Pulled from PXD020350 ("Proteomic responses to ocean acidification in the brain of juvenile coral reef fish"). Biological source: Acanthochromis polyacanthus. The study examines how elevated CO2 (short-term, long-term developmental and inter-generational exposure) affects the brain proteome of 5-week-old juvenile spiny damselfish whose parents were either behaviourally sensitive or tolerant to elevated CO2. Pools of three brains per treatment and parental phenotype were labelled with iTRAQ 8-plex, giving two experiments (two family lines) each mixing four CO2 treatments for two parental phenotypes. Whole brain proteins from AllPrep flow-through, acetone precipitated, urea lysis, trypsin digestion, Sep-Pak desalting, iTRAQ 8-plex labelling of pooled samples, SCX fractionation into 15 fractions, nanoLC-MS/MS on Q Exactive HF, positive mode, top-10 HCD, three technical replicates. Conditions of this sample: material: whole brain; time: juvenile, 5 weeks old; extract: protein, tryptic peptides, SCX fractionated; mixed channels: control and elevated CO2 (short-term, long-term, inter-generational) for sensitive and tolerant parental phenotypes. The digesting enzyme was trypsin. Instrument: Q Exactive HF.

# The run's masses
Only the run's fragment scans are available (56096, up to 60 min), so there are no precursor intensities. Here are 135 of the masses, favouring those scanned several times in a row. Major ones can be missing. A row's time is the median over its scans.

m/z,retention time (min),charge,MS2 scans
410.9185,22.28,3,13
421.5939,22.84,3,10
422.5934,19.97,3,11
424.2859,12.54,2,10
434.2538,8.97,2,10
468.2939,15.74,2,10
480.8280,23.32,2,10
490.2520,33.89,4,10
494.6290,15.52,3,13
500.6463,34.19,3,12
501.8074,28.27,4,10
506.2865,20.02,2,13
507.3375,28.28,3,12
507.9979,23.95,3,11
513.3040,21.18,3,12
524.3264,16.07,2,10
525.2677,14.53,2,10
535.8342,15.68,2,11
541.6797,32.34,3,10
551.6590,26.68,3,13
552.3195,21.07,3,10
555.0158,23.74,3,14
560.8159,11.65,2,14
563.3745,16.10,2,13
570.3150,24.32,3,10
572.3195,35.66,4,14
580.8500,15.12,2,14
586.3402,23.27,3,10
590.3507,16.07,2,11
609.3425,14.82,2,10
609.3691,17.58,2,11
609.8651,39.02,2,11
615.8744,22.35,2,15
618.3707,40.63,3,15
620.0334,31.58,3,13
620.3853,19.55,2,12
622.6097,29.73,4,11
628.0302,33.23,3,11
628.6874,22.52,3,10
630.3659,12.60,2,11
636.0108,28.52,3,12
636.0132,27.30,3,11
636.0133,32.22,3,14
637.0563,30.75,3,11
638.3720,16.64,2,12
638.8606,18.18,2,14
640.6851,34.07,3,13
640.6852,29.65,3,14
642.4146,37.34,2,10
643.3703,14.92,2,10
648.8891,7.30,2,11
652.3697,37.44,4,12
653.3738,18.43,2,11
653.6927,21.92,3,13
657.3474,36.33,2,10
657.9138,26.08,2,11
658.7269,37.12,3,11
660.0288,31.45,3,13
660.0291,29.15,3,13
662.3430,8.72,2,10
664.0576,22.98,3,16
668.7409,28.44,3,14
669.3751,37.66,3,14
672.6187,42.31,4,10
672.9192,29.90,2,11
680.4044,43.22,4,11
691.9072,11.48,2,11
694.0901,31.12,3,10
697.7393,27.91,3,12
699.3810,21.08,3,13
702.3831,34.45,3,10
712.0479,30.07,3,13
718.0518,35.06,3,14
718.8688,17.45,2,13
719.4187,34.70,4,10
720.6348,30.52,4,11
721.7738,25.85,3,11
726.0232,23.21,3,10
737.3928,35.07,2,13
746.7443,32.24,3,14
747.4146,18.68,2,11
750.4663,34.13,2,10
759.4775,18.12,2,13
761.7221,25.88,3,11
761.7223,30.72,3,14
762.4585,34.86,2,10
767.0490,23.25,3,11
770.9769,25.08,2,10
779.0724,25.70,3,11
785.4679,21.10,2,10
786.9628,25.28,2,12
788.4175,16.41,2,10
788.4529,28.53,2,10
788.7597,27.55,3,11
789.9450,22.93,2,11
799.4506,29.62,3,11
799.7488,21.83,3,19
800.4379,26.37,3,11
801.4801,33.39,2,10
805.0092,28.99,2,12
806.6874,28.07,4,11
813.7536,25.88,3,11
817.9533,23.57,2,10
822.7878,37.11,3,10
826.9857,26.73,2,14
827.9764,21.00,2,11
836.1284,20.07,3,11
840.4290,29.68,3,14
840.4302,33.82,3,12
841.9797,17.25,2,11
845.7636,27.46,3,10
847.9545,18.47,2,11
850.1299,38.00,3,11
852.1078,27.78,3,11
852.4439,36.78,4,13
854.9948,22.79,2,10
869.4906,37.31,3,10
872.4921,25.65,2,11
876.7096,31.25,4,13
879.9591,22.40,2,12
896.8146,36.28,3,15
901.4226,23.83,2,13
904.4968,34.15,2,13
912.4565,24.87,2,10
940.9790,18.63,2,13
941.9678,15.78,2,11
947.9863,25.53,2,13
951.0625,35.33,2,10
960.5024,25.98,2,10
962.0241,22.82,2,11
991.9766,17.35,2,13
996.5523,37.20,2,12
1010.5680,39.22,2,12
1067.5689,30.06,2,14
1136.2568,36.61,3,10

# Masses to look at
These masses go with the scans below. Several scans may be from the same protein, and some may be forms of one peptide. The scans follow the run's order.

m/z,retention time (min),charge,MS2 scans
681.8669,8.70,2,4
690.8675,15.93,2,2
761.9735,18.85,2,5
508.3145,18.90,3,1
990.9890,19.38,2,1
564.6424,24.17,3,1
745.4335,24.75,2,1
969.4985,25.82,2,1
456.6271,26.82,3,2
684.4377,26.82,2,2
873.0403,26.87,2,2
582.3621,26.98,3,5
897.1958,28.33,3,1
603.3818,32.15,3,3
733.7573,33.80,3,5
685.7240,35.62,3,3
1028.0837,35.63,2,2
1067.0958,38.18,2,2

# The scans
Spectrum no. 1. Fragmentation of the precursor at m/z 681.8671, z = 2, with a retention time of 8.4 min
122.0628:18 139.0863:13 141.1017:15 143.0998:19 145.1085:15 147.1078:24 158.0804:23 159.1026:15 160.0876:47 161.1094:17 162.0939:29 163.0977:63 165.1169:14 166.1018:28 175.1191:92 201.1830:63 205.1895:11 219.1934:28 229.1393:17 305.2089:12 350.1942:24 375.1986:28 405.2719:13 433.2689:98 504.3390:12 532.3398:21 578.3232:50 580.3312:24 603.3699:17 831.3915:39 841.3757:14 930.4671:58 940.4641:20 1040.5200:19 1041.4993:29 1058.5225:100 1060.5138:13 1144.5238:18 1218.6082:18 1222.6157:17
ID: (itraq8)-QVAQQEAER (99%)
Annotated peaks: y1 (175.12); y3 (375.20); a1 (405.27); b1 (433.27); a2 (504.34); b2 (532.34); b3 (603.37); y7 (831.39); y8 (930.47)

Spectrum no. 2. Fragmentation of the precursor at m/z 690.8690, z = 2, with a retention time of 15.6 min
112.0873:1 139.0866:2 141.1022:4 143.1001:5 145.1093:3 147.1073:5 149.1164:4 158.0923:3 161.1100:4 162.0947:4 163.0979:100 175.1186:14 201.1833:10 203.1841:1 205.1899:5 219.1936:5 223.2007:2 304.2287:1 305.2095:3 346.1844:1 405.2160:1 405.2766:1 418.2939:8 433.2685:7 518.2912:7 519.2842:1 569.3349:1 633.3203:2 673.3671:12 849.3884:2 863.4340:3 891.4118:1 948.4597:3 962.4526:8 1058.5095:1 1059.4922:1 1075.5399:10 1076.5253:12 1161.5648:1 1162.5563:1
ID: (itraq8)-QVSEDLTER (99%)
Annotated peaks: R-NH3 immonium (112.09); y1-NH3 (158.09); y1 (175.12); tag ion (305.21); y3 (405.22); a1 (405.28); b1 (433.27); y4 (518.29); y5 (633.32); y7 (849.39); b5 (863.43); y8 (948.46)

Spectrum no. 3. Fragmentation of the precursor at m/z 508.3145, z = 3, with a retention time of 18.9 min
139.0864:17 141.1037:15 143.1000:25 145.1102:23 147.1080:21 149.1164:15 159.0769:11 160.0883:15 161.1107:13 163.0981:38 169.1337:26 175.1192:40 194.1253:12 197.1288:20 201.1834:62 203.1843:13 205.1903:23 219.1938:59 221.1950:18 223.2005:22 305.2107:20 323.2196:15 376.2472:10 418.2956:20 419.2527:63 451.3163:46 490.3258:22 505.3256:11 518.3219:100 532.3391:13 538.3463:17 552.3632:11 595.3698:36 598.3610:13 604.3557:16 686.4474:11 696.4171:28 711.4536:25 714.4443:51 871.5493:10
ID: (itraq8)-NVPVITGSK(itraq8) (90%)
Annotated peaks: tag ion (305.21); b1 (419.25); y1 (451.32); a2 (490.33); b2 (518.32); y2 (538.35); y3 (595.37); a4 (686.45); y4 (696.42); b4 (714.44)

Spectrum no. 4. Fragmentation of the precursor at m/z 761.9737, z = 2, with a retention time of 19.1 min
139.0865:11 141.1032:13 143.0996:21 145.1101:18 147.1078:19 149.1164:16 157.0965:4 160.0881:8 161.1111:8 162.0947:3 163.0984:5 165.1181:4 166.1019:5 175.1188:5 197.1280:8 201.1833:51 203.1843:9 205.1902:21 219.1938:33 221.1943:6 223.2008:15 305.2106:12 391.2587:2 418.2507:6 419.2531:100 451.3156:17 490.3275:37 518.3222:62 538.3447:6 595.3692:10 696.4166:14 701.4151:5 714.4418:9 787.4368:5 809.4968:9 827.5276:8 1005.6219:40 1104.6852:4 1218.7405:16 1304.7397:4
Same neutral mass as scan 3, at another charge and at about the same time. Shared peaks include that scan's b1, b2, b4, y1, y2, y3 and y4.
ID: (itraq8)-NVPVITGSK(itraq8) (99%)
Annotated peaks: int VP (197.13); tag ion (305.21); a1 (391.26); b1 (419.25); y1 (451.32); a2 (490.33); b2 (518.32); y2 (538.34); y3 (595.37); y4 (696.42); b4 (714.44); y5 (809.50); b5 (827.53); y7 (1005.62); y8 (1104.69)

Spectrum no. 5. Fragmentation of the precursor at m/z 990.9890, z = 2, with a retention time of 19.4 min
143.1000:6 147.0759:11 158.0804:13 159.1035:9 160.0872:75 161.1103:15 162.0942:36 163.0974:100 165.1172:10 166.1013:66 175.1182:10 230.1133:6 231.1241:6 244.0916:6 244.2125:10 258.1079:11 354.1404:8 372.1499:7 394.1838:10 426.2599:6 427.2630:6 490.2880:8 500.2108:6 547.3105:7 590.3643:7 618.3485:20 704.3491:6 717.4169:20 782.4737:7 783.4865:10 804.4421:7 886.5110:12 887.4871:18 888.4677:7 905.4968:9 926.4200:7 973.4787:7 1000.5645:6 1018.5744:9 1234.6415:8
ID: (itraq8)-GQGAVSTITDTQQNEQ (99%)
Annotated peaks: y1 (147.08); y2-H2O (258.11); y3-H2O (372.15); b2 (490.29); y4-H2O (500.21); b3 (547.31); b4 (618.35); b5 (717.42); b6 (804.44); b7-H2O (887.49); b7-NH3 (888.47); b7 (905.50); b8-H2O (1000.56); b8 (1018.57); b10 (1234.64)

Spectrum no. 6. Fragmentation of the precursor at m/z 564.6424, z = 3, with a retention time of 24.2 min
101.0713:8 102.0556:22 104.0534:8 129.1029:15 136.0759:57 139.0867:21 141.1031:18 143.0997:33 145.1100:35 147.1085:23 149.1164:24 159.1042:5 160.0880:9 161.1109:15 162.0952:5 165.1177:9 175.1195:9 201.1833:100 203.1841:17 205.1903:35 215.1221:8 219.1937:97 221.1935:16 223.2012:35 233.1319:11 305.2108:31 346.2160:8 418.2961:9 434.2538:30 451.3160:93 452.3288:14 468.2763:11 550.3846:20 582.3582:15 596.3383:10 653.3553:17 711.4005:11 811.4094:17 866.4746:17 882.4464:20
ID: (itraq8)-EFTEAVEMK(itraq8) (99%)
Annotated peaks: E immonium (102.06); M immonium (104.05); tag ion (305.21); b1 (434.25); y1 (451.32); y2 (582.36); y3 (711.40); b4 (811.41); b5 (882.45)

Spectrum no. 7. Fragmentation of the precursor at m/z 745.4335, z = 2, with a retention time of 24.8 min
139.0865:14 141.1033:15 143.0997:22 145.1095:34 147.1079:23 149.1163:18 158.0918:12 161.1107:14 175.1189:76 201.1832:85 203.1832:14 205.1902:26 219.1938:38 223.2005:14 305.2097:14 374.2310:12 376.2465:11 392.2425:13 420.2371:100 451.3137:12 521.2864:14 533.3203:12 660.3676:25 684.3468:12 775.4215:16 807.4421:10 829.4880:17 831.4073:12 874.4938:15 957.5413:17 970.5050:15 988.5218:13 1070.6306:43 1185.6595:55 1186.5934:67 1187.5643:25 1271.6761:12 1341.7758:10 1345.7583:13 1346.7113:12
ID: (itraq8)-DLQNVNITLR (99%)
Annotated peaks: y1-NH3 (158.09); y1 (175.12); tag ion (305.21); a1 (392.24); b1 (420.24); b2 (533.32); b4 (775.42); y7 (829.49); b5 (874.49); y8 (957.54); b6 (988.52); y9 (1070.63); b8-NH3 (1185.66)

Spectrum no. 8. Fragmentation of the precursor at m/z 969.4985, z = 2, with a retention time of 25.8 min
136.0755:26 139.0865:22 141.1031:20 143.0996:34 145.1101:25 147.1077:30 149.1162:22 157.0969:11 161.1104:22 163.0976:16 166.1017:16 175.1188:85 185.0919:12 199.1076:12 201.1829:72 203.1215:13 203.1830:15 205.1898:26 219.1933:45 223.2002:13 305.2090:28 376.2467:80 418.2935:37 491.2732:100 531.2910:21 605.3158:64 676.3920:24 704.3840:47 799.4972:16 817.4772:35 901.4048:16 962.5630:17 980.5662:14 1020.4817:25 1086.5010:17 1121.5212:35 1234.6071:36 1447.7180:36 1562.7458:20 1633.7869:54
ID: (itraq8)-ADNVLTGTMAEQVER (99%)
Annotated peaks: y1 (175.12); b1 (376.25); b2 (491.27); y4 (531.29); b3 (605.32); a4 (676.39); b4 (704.38); b5 (817.48); y9 (1020.48); y10 (1121.52); y11 (1234.61); y13 (1447.72); y14 (1562.75)

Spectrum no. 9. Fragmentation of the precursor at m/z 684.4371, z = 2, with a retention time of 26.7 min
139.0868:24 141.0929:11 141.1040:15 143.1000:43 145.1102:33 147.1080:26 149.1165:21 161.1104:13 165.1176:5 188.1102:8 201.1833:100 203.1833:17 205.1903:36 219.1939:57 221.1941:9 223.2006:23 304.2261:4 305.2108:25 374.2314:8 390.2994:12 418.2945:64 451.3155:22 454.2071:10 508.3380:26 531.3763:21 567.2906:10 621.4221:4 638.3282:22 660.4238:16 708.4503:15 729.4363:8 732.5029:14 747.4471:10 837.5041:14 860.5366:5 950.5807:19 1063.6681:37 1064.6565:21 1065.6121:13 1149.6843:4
ID: (itraq8)-LLESIGK(itraq8) (99%)
Annotated peaks: tag ion (305.21); a1 (390.30); b1 (418.29); y1 (451.32); y2 (508.34); b2 (531.38); y3 (621.42); b3 (660.42); y4 (708.45); b4-H2O (729.44); b4 (747.45); y5 (837.50); b5 (860.54); y6 (950.58)

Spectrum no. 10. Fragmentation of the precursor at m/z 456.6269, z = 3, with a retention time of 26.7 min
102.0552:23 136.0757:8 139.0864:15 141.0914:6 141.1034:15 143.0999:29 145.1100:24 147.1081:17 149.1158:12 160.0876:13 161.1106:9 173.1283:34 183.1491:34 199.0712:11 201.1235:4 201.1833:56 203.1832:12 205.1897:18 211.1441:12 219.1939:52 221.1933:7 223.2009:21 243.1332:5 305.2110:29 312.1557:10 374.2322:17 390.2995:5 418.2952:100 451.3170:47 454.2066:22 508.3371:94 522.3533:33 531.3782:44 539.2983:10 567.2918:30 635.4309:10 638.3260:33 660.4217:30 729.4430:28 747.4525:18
Same neutral mass as scan 9, in a different charge state and at about the same time. Shared peaks include scan 9's b1, b2, b3, b4, y1 and y2.
ID: (itraq8)-LLESIGK(itraq8) (99%)
Annotated peaks: E immonium (102.06); tag ion (305.21); a1 (390.30); b1 (418.30); y1 (451.32); y2 (508.34); b2 (531.38); b3 (660.42); b4-H2O (729.44); b4 (747.45)

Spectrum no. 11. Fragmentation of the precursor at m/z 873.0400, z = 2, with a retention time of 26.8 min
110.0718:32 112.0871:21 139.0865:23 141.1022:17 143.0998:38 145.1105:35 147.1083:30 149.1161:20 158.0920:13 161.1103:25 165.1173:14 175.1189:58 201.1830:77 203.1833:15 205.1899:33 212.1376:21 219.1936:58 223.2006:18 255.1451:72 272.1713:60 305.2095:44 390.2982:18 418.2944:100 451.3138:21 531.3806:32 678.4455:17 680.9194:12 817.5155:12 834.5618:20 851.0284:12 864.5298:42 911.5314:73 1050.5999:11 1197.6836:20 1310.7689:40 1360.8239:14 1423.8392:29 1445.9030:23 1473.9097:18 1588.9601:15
ID: (itraq8)-ILFRPVTTQLPR (99%)
Annotated peaks: R-NH3 immonium (112.09); y1-NH3 (158.09); y1 (175.12); y2-NH3 (255.15); y2 (272.17); a1 (390.30); b1 (418.29); b2 (531.38); b3 (678.45); b9^2+ (680.92); b4-NH3 (817.52); parent-NH3^2+ (864.53); y8 (911.53); y9-NH3 (1050.60); y10-NH3 (1197.68); y11-NH3 (1310.77); b9 (1360.82); b10 (1473.91)

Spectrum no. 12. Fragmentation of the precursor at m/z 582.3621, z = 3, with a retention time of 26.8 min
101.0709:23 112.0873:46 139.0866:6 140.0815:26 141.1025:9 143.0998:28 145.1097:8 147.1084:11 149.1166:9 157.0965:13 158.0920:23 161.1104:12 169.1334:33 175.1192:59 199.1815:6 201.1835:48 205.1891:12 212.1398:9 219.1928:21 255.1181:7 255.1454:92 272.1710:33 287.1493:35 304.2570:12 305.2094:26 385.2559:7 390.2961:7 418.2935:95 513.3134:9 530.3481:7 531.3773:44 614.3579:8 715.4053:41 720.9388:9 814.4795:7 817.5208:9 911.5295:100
Same neutral mass as scan 11, in a different charge state and at about the same time. Shared peaks include that scan's b1, b2, y1, y2 and y8.
ID: (itraq8)-ILFRPVTTQLPR (99%)
Annotated peaks: Q immonium (101.07); R-NH3 immonium (112.09); y1-NH3 (158.09); y1 (175.12); y2-NH3 (255.15); y2 (272.17); tag ion (305.21); y3 (385.26); a1 (390.30); b1 (418.29); y4 (513.31); b2 (531.38); y5 (614.36); y6 (715.41); y7 (814.48); b4-NH3 (817.52); y8 (911.53)

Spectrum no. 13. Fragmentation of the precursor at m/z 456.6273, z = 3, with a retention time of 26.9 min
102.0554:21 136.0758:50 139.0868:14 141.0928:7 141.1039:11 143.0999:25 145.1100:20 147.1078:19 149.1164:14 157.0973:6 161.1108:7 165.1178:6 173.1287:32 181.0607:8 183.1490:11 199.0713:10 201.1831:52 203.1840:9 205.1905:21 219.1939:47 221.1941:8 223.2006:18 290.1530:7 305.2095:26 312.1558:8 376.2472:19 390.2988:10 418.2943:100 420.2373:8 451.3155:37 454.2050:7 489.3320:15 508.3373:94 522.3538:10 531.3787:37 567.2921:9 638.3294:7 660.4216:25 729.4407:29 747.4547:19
The same neutral mass as scan 9, at another charge and at about the same time. Recurring here: scan 9's b1, b2, b3, b4, y1 and y2.
ID: (itraq8)-LLESIGK(itraq8) (99%)
Annotated peaks: E immonium (102.06); tag ion (305.21); a1 (390.30); b1 (418.29); y1 (451.32); y2 (508.34); b2 (531.38); b3 (660.42); b4-H2O (729.44); b4 (747.45)

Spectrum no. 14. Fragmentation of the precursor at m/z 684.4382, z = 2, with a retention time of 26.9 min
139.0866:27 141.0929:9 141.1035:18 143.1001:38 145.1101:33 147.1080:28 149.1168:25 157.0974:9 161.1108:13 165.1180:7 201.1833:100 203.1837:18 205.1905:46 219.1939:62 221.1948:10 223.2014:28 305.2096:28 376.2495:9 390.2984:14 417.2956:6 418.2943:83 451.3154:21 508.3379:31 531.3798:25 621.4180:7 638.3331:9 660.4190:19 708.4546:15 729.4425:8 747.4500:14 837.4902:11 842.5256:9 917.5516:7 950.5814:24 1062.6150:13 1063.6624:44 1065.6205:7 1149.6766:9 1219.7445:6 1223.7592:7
The same neutral mass as scan 13, in a different charge state and at about the same time. The peaks in common include that scan's b1, b2, b3, b4, y1 and y2.
ID: (itraq8)-LLESIGK(itraq8) (99%)
Annotated peaks: tag ion (305.21); a1 (390.30); b1 (418.29); y1 (451.32); y2 (508.34); b2 (531.38); y3 (621.42); b3 (660.42); y4 (708.45); b4-H2O (729.44); b4 (747.45); y5 (837.49); b5-H2O (842.53); b6 (917.55); y6 (950.58)

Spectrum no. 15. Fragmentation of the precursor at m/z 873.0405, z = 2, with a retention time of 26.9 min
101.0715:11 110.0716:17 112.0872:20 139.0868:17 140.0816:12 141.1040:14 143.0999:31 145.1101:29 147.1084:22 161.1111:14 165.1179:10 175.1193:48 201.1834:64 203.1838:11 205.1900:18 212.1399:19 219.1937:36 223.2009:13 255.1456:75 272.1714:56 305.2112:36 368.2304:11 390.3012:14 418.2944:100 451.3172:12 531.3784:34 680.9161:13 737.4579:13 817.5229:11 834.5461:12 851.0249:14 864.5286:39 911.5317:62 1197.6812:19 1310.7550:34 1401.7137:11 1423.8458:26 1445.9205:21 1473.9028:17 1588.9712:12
The same precursor as scan 11 and at about the same time. Shared peaks include that scan's b1, b2, b9^2+, b10, y1, y2 and y8.
ID: (itraq8)-ILFRPVTTQLPR (99%)
Annotated peaks: Q immonium (101.07); R-NH3 immonium (112.09); y1 (175.12); y2-NH3 (255.15); y2 (272.17); tag ion (305.21); y3-NH3 (368.23); a1 (390.30); b1 (418.29); b2 (531.38); b9^2+ (680.92); b10^2+ (737.46); b4-NH3 (817.52); b4 (834.55); parent-NH3^2+ (864.53); y8 (911.53); y10-NH3 (1197.68); y11-NH3 (1310.76); a10 (1445.92); b10 (1473.90)

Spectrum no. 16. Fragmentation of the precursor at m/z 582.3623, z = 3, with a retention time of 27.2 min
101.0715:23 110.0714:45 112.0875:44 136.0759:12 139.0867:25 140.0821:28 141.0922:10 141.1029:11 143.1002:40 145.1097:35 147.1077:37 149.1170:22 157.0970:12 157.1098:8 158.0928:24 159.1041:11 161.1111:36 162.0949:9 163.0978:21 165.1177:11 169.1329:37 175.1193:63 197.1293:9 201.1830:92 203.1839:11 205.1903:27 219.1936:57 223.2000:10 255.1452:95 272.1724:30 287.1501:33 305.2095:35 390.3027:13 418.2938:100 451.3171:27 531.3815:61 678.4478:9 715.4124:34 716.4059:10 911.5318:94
Same neutral mass as scan 11, in a different charge state and at about the same time. Shared peaks include that scan's b1, b2, b3, y1, y2 and y8.
ID: (itraq8)-ILFRPVTTQLPR (99%)
Annotated peaks: Q immonium (101.07); R-NH3 immonium (112.09); y1-H2O (157.11); y1-NH3 (158.09); y1 (175.12); y2-NH3 (255.15); y2 (272.17); a1 (390.30); b1 (418.29); b2 (531.38); b3 (678.45); y6 (715.41); y8 (911.53)

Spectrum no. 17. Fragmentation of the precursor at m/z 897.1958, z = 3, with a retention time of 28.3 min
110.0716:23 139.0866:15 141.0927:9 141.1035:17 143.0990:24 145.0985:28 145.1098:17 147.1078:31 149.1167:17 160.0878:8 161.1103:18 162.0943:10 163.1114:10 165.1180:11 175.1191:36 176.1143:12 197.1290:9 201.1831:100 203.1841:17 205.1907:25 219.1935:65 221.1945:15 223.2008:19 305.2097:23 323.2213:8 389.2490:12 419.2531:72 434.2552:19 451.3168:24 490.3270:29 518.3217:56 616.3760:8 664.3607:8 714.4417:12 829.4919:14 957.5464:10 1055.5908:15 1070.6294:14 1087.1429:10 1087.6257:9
Relative to scan 4, this peptide measures about 1166.63 Da heavier. Shared peaks include scan 4's b1, b2 and b4.
ID: (itraq8)-NVPVITGSK(itraq8)DLQNVNITLR (99%)
Annotated peaks: y1 (175.12); tag ion (305.21); y3 (389.25); b1 (419.25); a2 (490.33); b2 (518.32); y5 (616.38); b4 (714.44); y7 (829.49); y8 (957.55); b8-NH3 (1055.59); y9 (1070.63)

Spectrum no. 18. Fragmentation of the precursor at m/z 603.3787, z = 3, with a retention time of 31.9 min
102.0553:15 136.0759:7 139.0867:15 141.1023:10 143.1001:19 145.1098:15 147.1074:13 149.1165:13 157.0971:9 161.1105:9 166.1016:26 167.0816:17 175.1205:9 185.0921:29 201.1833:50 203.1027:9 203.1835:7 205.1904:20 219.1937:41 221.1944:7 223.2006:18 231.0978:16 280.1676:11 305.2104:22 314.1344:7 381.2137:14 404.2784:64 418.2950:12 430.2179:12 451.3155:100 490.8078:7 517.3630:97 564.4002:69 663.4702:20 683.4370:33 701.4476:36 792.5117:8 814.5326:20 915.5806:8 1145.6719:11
ID: (itraq8)-VLPSITTEVLK(itraq8) (90%)
Annotated peaks: E immonium (102.06); int PS-CO (157.10); int PS-H2O (167.08); int PS (185.09); int TT (203.10); int TE (231.10); tag ion (305.21); b1 (404.28); y1 (451.32); b2 (517.36); y2 (564.40); y3 (663.47); b4-H2O (683.44); b4 (701.45); y4 (792.51); b5 (814.53); b6 (915.58); b8 (1145.67)

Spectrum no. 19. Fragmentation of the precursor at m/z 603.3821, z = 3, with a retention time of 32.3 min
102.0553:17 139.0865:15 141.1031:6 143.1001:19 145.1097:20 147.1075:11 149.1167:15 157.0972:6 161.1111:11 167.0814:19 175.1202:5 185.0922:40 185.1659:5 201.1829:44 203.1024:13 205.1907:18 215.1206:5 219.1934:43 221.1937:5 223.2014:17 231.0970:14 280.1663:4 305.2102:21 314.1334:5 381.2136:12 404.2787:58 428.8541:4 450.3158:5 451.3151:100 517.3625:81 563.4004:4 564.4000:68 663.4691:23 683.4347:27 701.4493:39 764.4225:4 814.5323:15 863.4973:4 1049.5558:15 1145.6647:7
Same precursor as scan 18 and at about the same time. Recurring here: that scan's b1, b2, b4, b5, b8, y1, y2 and y3.
ID: (itraq8)-VLPSITTEVLK(itraq8) (99%)
Annotated peaks: E immonium (102.06); int PS-CO (157.10); int PS-H2O (167.08); int PS (185.09); int TT (203.10); int TE (231.10); tag ion (305.21); b1 (404.28); y1 (451.32); b2 (517.36); y2 (564.40); y3 (663.47); b4-H2O (683.43); b4 (701.45); b5 (814.53); b8 (1145.66)

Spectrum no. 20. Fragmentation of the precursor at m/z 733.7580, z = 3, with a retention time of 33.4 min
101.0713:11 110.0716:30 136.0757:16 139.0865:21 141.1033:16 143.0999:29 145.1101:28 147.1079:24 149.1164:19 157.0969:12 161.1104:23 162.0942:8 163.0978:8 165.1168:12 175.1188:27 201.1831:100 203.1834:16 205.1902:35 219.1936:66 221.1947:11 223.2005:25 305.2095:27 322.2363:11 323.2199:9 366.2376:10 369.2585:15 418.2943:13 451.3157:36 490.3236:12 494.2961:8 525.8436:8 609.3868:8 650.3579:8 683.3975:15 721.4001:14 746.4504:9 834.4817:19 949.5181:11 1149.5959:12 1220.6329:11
ID: (itraq8)-K(itraq8)LEAAEDIAFQLSR (99%)
Annotated peaks: Q immonium (101.07); y1 (175.12); b1^2+ (369.26); b3^2+ (490.32); b4^2+ (525.84); y5 (650.36); b7^2+ (683.40); y6 (721.40); y7 (834.48); y8 (949.52); y10 (1149.60); y11 (1220.63)

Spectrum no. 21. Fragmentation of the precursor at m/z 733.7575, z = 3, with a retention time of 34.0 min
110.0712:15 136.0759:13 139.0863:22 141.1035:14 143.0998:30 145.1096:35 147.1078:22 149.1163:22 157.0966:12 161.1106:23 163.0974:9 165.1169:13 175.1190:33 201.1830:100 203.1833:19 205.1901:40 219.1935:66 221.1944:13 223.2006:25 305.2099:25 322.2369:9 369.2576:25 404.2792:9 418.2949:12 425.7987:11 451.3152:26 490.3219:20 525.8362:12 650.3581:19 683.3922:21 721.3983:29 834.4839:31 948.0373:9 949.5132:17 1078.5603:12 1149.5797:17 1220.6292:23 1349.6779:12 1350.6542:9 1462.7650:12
The same precursor as scan 20. Recurring here: scan 20's b7^2+, y1, y5, y6, y7, y8, y10 and y11.
ID: (itraq8)-K(itraq8)LEAAEDIAFQLSR (99%)
Annotated peaks: y1 (175.12); tag ion (305.21); b1^2+ (369.26); b2^2+ (425.80); b3^2+ (490.32); b4^2+ (525.84); y5 (650.36); b7^2+ (683.39); y6 (721.40); y7 (834.48); y8 (949.51); y9 (1078.56); y10 (1149.58); y11 (1220.63); y12 (1349.68); y13 (1462.77)

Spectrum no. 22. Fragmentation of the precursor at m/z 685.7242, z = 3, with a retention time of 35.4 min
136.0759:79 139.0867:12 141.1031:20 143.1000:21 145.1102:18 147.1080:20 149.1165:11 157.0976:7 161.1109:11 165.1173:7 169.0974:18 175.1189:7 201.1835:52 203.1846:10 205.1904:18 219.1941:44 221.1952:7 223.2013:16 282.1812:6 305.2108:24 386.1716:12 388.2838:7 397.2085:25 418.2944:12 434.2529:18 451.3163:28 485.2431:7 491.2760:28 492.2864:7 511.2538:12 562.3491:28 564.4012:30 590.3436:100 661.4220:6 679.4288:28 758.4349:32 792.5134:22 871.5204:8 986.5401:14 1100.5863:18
ID: (itraq8)-EGVPALDNYLDK(itraq8)L (99%)
Annotated peaks: Y immonium (136.08); int PA-CO (141.10); int GV (157.10); int PA (169.10); int PAL (282.18); tag ion (305.21); int PALD (397.21); b1 (434.25); b2 (491.28); int PALDN (511.25); a3 (562.35); y2 (564.40); b3 (590.34); y3-H2O (661.42); y3 (679.43); b5 (758.43); y4 (792.51); b6 (871.52); b7 (986.54); b8 (1100.59)

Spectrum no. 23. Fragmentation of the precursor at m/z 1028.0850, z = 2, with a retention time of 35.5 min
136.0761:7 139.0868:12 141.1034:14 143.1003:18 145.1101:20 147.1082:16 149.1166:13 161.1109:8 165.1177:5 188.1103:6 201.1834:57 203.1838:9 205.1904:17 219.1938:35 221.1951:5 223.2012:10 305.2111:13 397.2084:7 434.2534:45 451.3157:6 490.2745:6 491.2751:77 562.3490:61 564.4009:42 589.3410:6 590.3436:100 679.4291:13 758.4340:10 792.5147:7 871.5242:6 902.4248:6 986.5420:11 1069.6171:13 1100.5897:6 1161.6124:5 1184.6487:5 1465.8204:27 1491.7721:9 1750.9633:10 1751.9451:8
The same neutral mass as scan 22, at another charge and at about the same time. Recurring here: that scan's b3, b5, b6, b7, b8, y2, y3 and y4.
ID: (itraq8)-EGVPALDNYLDK(itraq8)L (99%)
Annotated peaks: Y immonium (136.08); tag ion (305.21); int PALD (397.21); b1 (434.25); b2 (491.28); a3 (562.35); y2 (564.40); b3 (590.34); y3 (679.43); b5 (758.43); y4 (792.51); b6 (871.52); b7 (986.54); y6 (1069.62); b8 (1100.59); y7 (1184.65); y10 (1465.82); b11 (1491.77)

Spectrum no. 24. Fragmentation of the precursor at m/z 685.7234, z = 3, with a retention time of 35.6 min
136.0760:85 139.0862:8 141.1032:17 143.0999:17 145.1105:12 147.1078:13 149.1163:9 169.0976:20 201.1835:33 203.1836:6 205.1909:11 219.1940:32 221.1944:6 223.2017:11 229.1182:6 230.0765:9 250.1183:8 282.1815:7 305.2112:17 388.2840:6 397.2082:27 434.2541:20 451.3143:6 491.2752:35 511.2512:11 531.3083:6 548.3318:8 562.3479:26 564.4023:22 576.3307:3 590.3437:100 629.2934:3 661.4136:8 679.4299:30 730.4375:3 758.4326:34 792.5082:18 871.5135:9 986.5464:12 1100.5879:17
The same precursor as scan 22 and at about the same time. Shared peaks include that scan's b3, b5, b6, b7, b8, y2, y3 and y4.
ID: (itraq8)-EGVPALDNYLDK(itraq8)L (99%)
Annotated peaks: Y immonium (136.08); int PA-CO (141.10); int PA (169.10); int LD (229.12); int DN (230.08); int PAL (282.18); tag ion (305.21); int PALD (397.21); b1 (434.25); b2 (491.28); int PALDN (511.25); int DK(itraq8) (548.33); a3 (562.35); y2 (564.40); b3 (590.34); y3-H2O (661.41); y3 (679.43); a5 (730.44); b5 (758.43); y4 (792.51); b6 (871.51); b7 (986.55); b8 (1100.59)

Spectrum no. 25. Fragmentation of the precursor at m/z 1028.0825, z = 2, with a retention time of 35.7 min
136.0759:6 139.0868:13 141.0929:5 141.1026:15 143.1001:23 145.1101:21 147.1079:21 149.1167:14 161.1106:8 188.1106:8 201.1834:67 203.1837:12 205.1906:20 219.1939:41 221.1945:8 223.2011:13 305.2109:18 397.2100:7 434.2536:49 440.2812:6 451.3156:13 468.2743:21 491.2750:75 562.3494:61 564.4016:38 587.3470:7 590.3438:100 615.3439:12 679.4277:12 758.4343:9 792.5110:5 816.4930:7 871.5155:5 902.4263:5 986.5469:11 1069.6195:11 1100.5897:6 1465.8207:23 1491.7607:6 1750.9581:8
The same neutral mass as scan 22, at another charge and at about the same time. Shared peaks include that scan's b3, b5, b6, b7, b8, y2, y3 and y4.
ID: (itraq8)-EGVPALDNYLDK(itraq8)L (99%)
Annotated peaks: Y immonium (136.08); tag ion (305.21); int PALD (397.21); b1 (434.25); b2 (491.28); a3 (562.35); y2 (564.40); b3 (590.34); y3 (679.43); b5 (758.43); y4 (792.51); b6 (871.52); b7 (986.55); y6 (1069.62); b8 (1100.59); y10 (1465.82); b11 (1491.76)

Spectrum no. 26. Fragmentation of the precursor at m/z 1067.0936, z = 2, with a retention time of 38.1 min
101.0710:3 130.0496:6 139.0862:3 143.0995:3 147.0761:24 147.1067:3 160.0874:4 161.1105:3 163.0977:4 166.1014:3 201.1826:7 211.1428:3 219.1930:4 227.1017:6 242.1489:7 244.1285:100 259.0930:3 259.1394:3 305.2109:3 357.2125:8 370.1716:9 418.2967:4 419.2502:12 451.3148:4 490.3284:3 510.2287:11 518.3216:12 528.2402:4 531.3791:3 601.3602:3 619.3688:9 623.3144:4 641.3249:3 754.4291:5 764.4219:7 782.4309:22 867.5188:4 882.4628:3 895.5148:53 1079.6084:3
ID: (itraq8)-NVTYLPSGQGTLLQLPQ (99%)
Annotated peaks: Q immonium (101.07); y1-NH3 (130.05); y1 (147.08); int LP (211.14); y2-NH3 (227.10); int LQ (242.15); y2 (244.13); tag ion (305.21); y3 (357.21); int PSGQ (370.17); b1 (419.25); a2 (490.33); b2 (518.32); int PSGQGT (528.24); b3-H2O (601.36); b3 (619.37); b4-H2O (764.42); b4 (782.43); a5 (867.52); b5 (895.51); b7 (1079.61)

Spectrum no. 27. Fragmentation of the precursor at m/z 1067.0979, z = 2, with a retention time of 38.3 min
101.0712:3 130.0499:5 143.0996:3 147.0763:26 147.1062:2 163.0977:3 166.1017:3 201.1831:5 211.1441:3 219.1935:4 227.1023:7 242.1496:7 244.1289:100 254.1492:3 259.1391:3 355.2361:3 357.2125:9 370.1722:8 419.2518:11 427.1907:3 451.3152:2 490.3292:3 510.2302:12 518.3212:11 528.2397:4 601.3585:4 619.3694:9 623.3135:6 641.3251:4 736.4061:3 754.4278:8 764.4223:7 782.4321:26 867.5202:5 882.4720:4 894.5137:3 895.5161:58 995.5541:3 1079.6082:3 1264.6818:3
Same precursor as scan 26 and at about the same time. Recurring here: scan 26's b2, b3, b4, b5, b7, y1, y2 and y3.
ID: (itraq8)-NVTYLPSGQGTLLQLPQ (99%)
Annotated peaks: Q immonium (101.07); y1-NH3 (130.05); y1 (147.08); int LP (211.14); y2-NH3 (227.10); int LQ (242.15); y2 (244.13); int LLQ (355.24); y3 (357.21); int PSGQ (370.17); b1 (419.25); int PSGQG (427.19); a2 (490.33); b2 (518.32); int PSGQGT (528.24); b3-H2O (601.36); b3 (619.37); b4-H2O (764.42); b4 (782.43); a5 (867.52); b5 (895.52); b7 (1079.61); b9 (1264.68)

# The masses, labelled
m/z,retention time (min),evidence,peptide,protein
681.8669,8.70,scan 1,(itraq8)-QVAQQEAER,Prohibitin (A0A3Q1FWQ2)
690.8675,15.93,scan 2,(itraq8)-QVSEDLTER,Prohibitin (A0A3Q1FWQ2)
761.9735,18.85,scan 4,(itraq8)-NVPVITGSK(itraq8),Prohibitin (A0A3Q1FWQ2)
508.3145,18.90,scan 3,(itraq8)-NVPVITGSK(itraq8),Prohibitin (A0A3Q1FWQ2)
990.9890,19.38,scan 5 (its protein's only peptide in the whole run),(itraq8)-GQGAVSTITDTQQNEQ,Protein SEC13 homolog (A0A3Q1GP44) (rests on one peptide)
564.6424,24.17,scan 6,(itraq8)-EFTEAVEMK(itraq8),Prohibitin (A0A3Q1FWQ2)
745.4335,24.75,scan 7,(itraq8)-DLQNVNITLR,Prohibitin (A0A3Q1FWQ2)
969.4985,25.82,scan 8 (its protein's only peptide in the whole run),(itraq8)-ADNVLTGTMAEQVER,inositol-3-phosphate synthase (A0A3Q1FV11) (rests on one peptide)
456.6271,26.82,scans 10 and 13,(itraq8)-LLESIGK(itraq8),Prohibitin (A0A3Q1FWQ2)
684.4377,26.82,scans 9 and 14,(itraq8)-LLESIGK(itraq8),Prohibitin (A0A3Q1FWQ2)
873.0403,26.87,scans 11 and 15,(itraq8)-ILFRPVTTQLPR,Prohibitin (A0A3Q1FWQ2)
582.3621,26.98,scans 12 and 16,(itraq8)-ILFRPVTTQLPR,Prohibitin (A0A3Q1FWQ2)
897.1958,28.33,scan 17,(itraq8)-NVPVITGSK(itraq8)DLQNVNITLR,Prohibitin (A0A3Q1FWQ2)
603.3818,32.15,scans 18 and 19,(itraq8)-VLPSITTEVLK(itraq8),Prohibitin (A0A3Q1FWQ2)
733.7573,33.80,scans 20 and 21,(itraq8)-K(itraq8)LEAAEDIAFQLSR,Prohibitin (A0A3Q1FWQ2)
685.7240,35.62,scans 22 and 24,(itraq8)-EGVPALDNYLDK(itraq8)L,Eukaryotic translation elongation factor 2 (A0A3Q1G5K9)
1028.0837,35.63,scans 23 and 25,(itraq8)-EGVPALDNYLDK(itraq8)L,Eukaryotic translation elongation factor 2 (A0A3Q1G5K9)
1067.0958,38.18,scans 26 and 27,(itraq8)-NVTYLPSGQGTLLQLPQ,Prohibitin (A0A3Q1FWQ2)

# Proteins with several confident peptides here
- Scans 1, 2, 3, 4, 6, 7, 9, 10, 11, 12, 13, 14, 15, 16, 17, 18, 19, 20, 21, 26 and 27: 11 peptides of Prohibitin (A0A3Q1FWQ2). These scans cover residues 4-10, 74-104, 117-127, 148-156, 177-194, 239-252 and 255-271 of its 271 residues.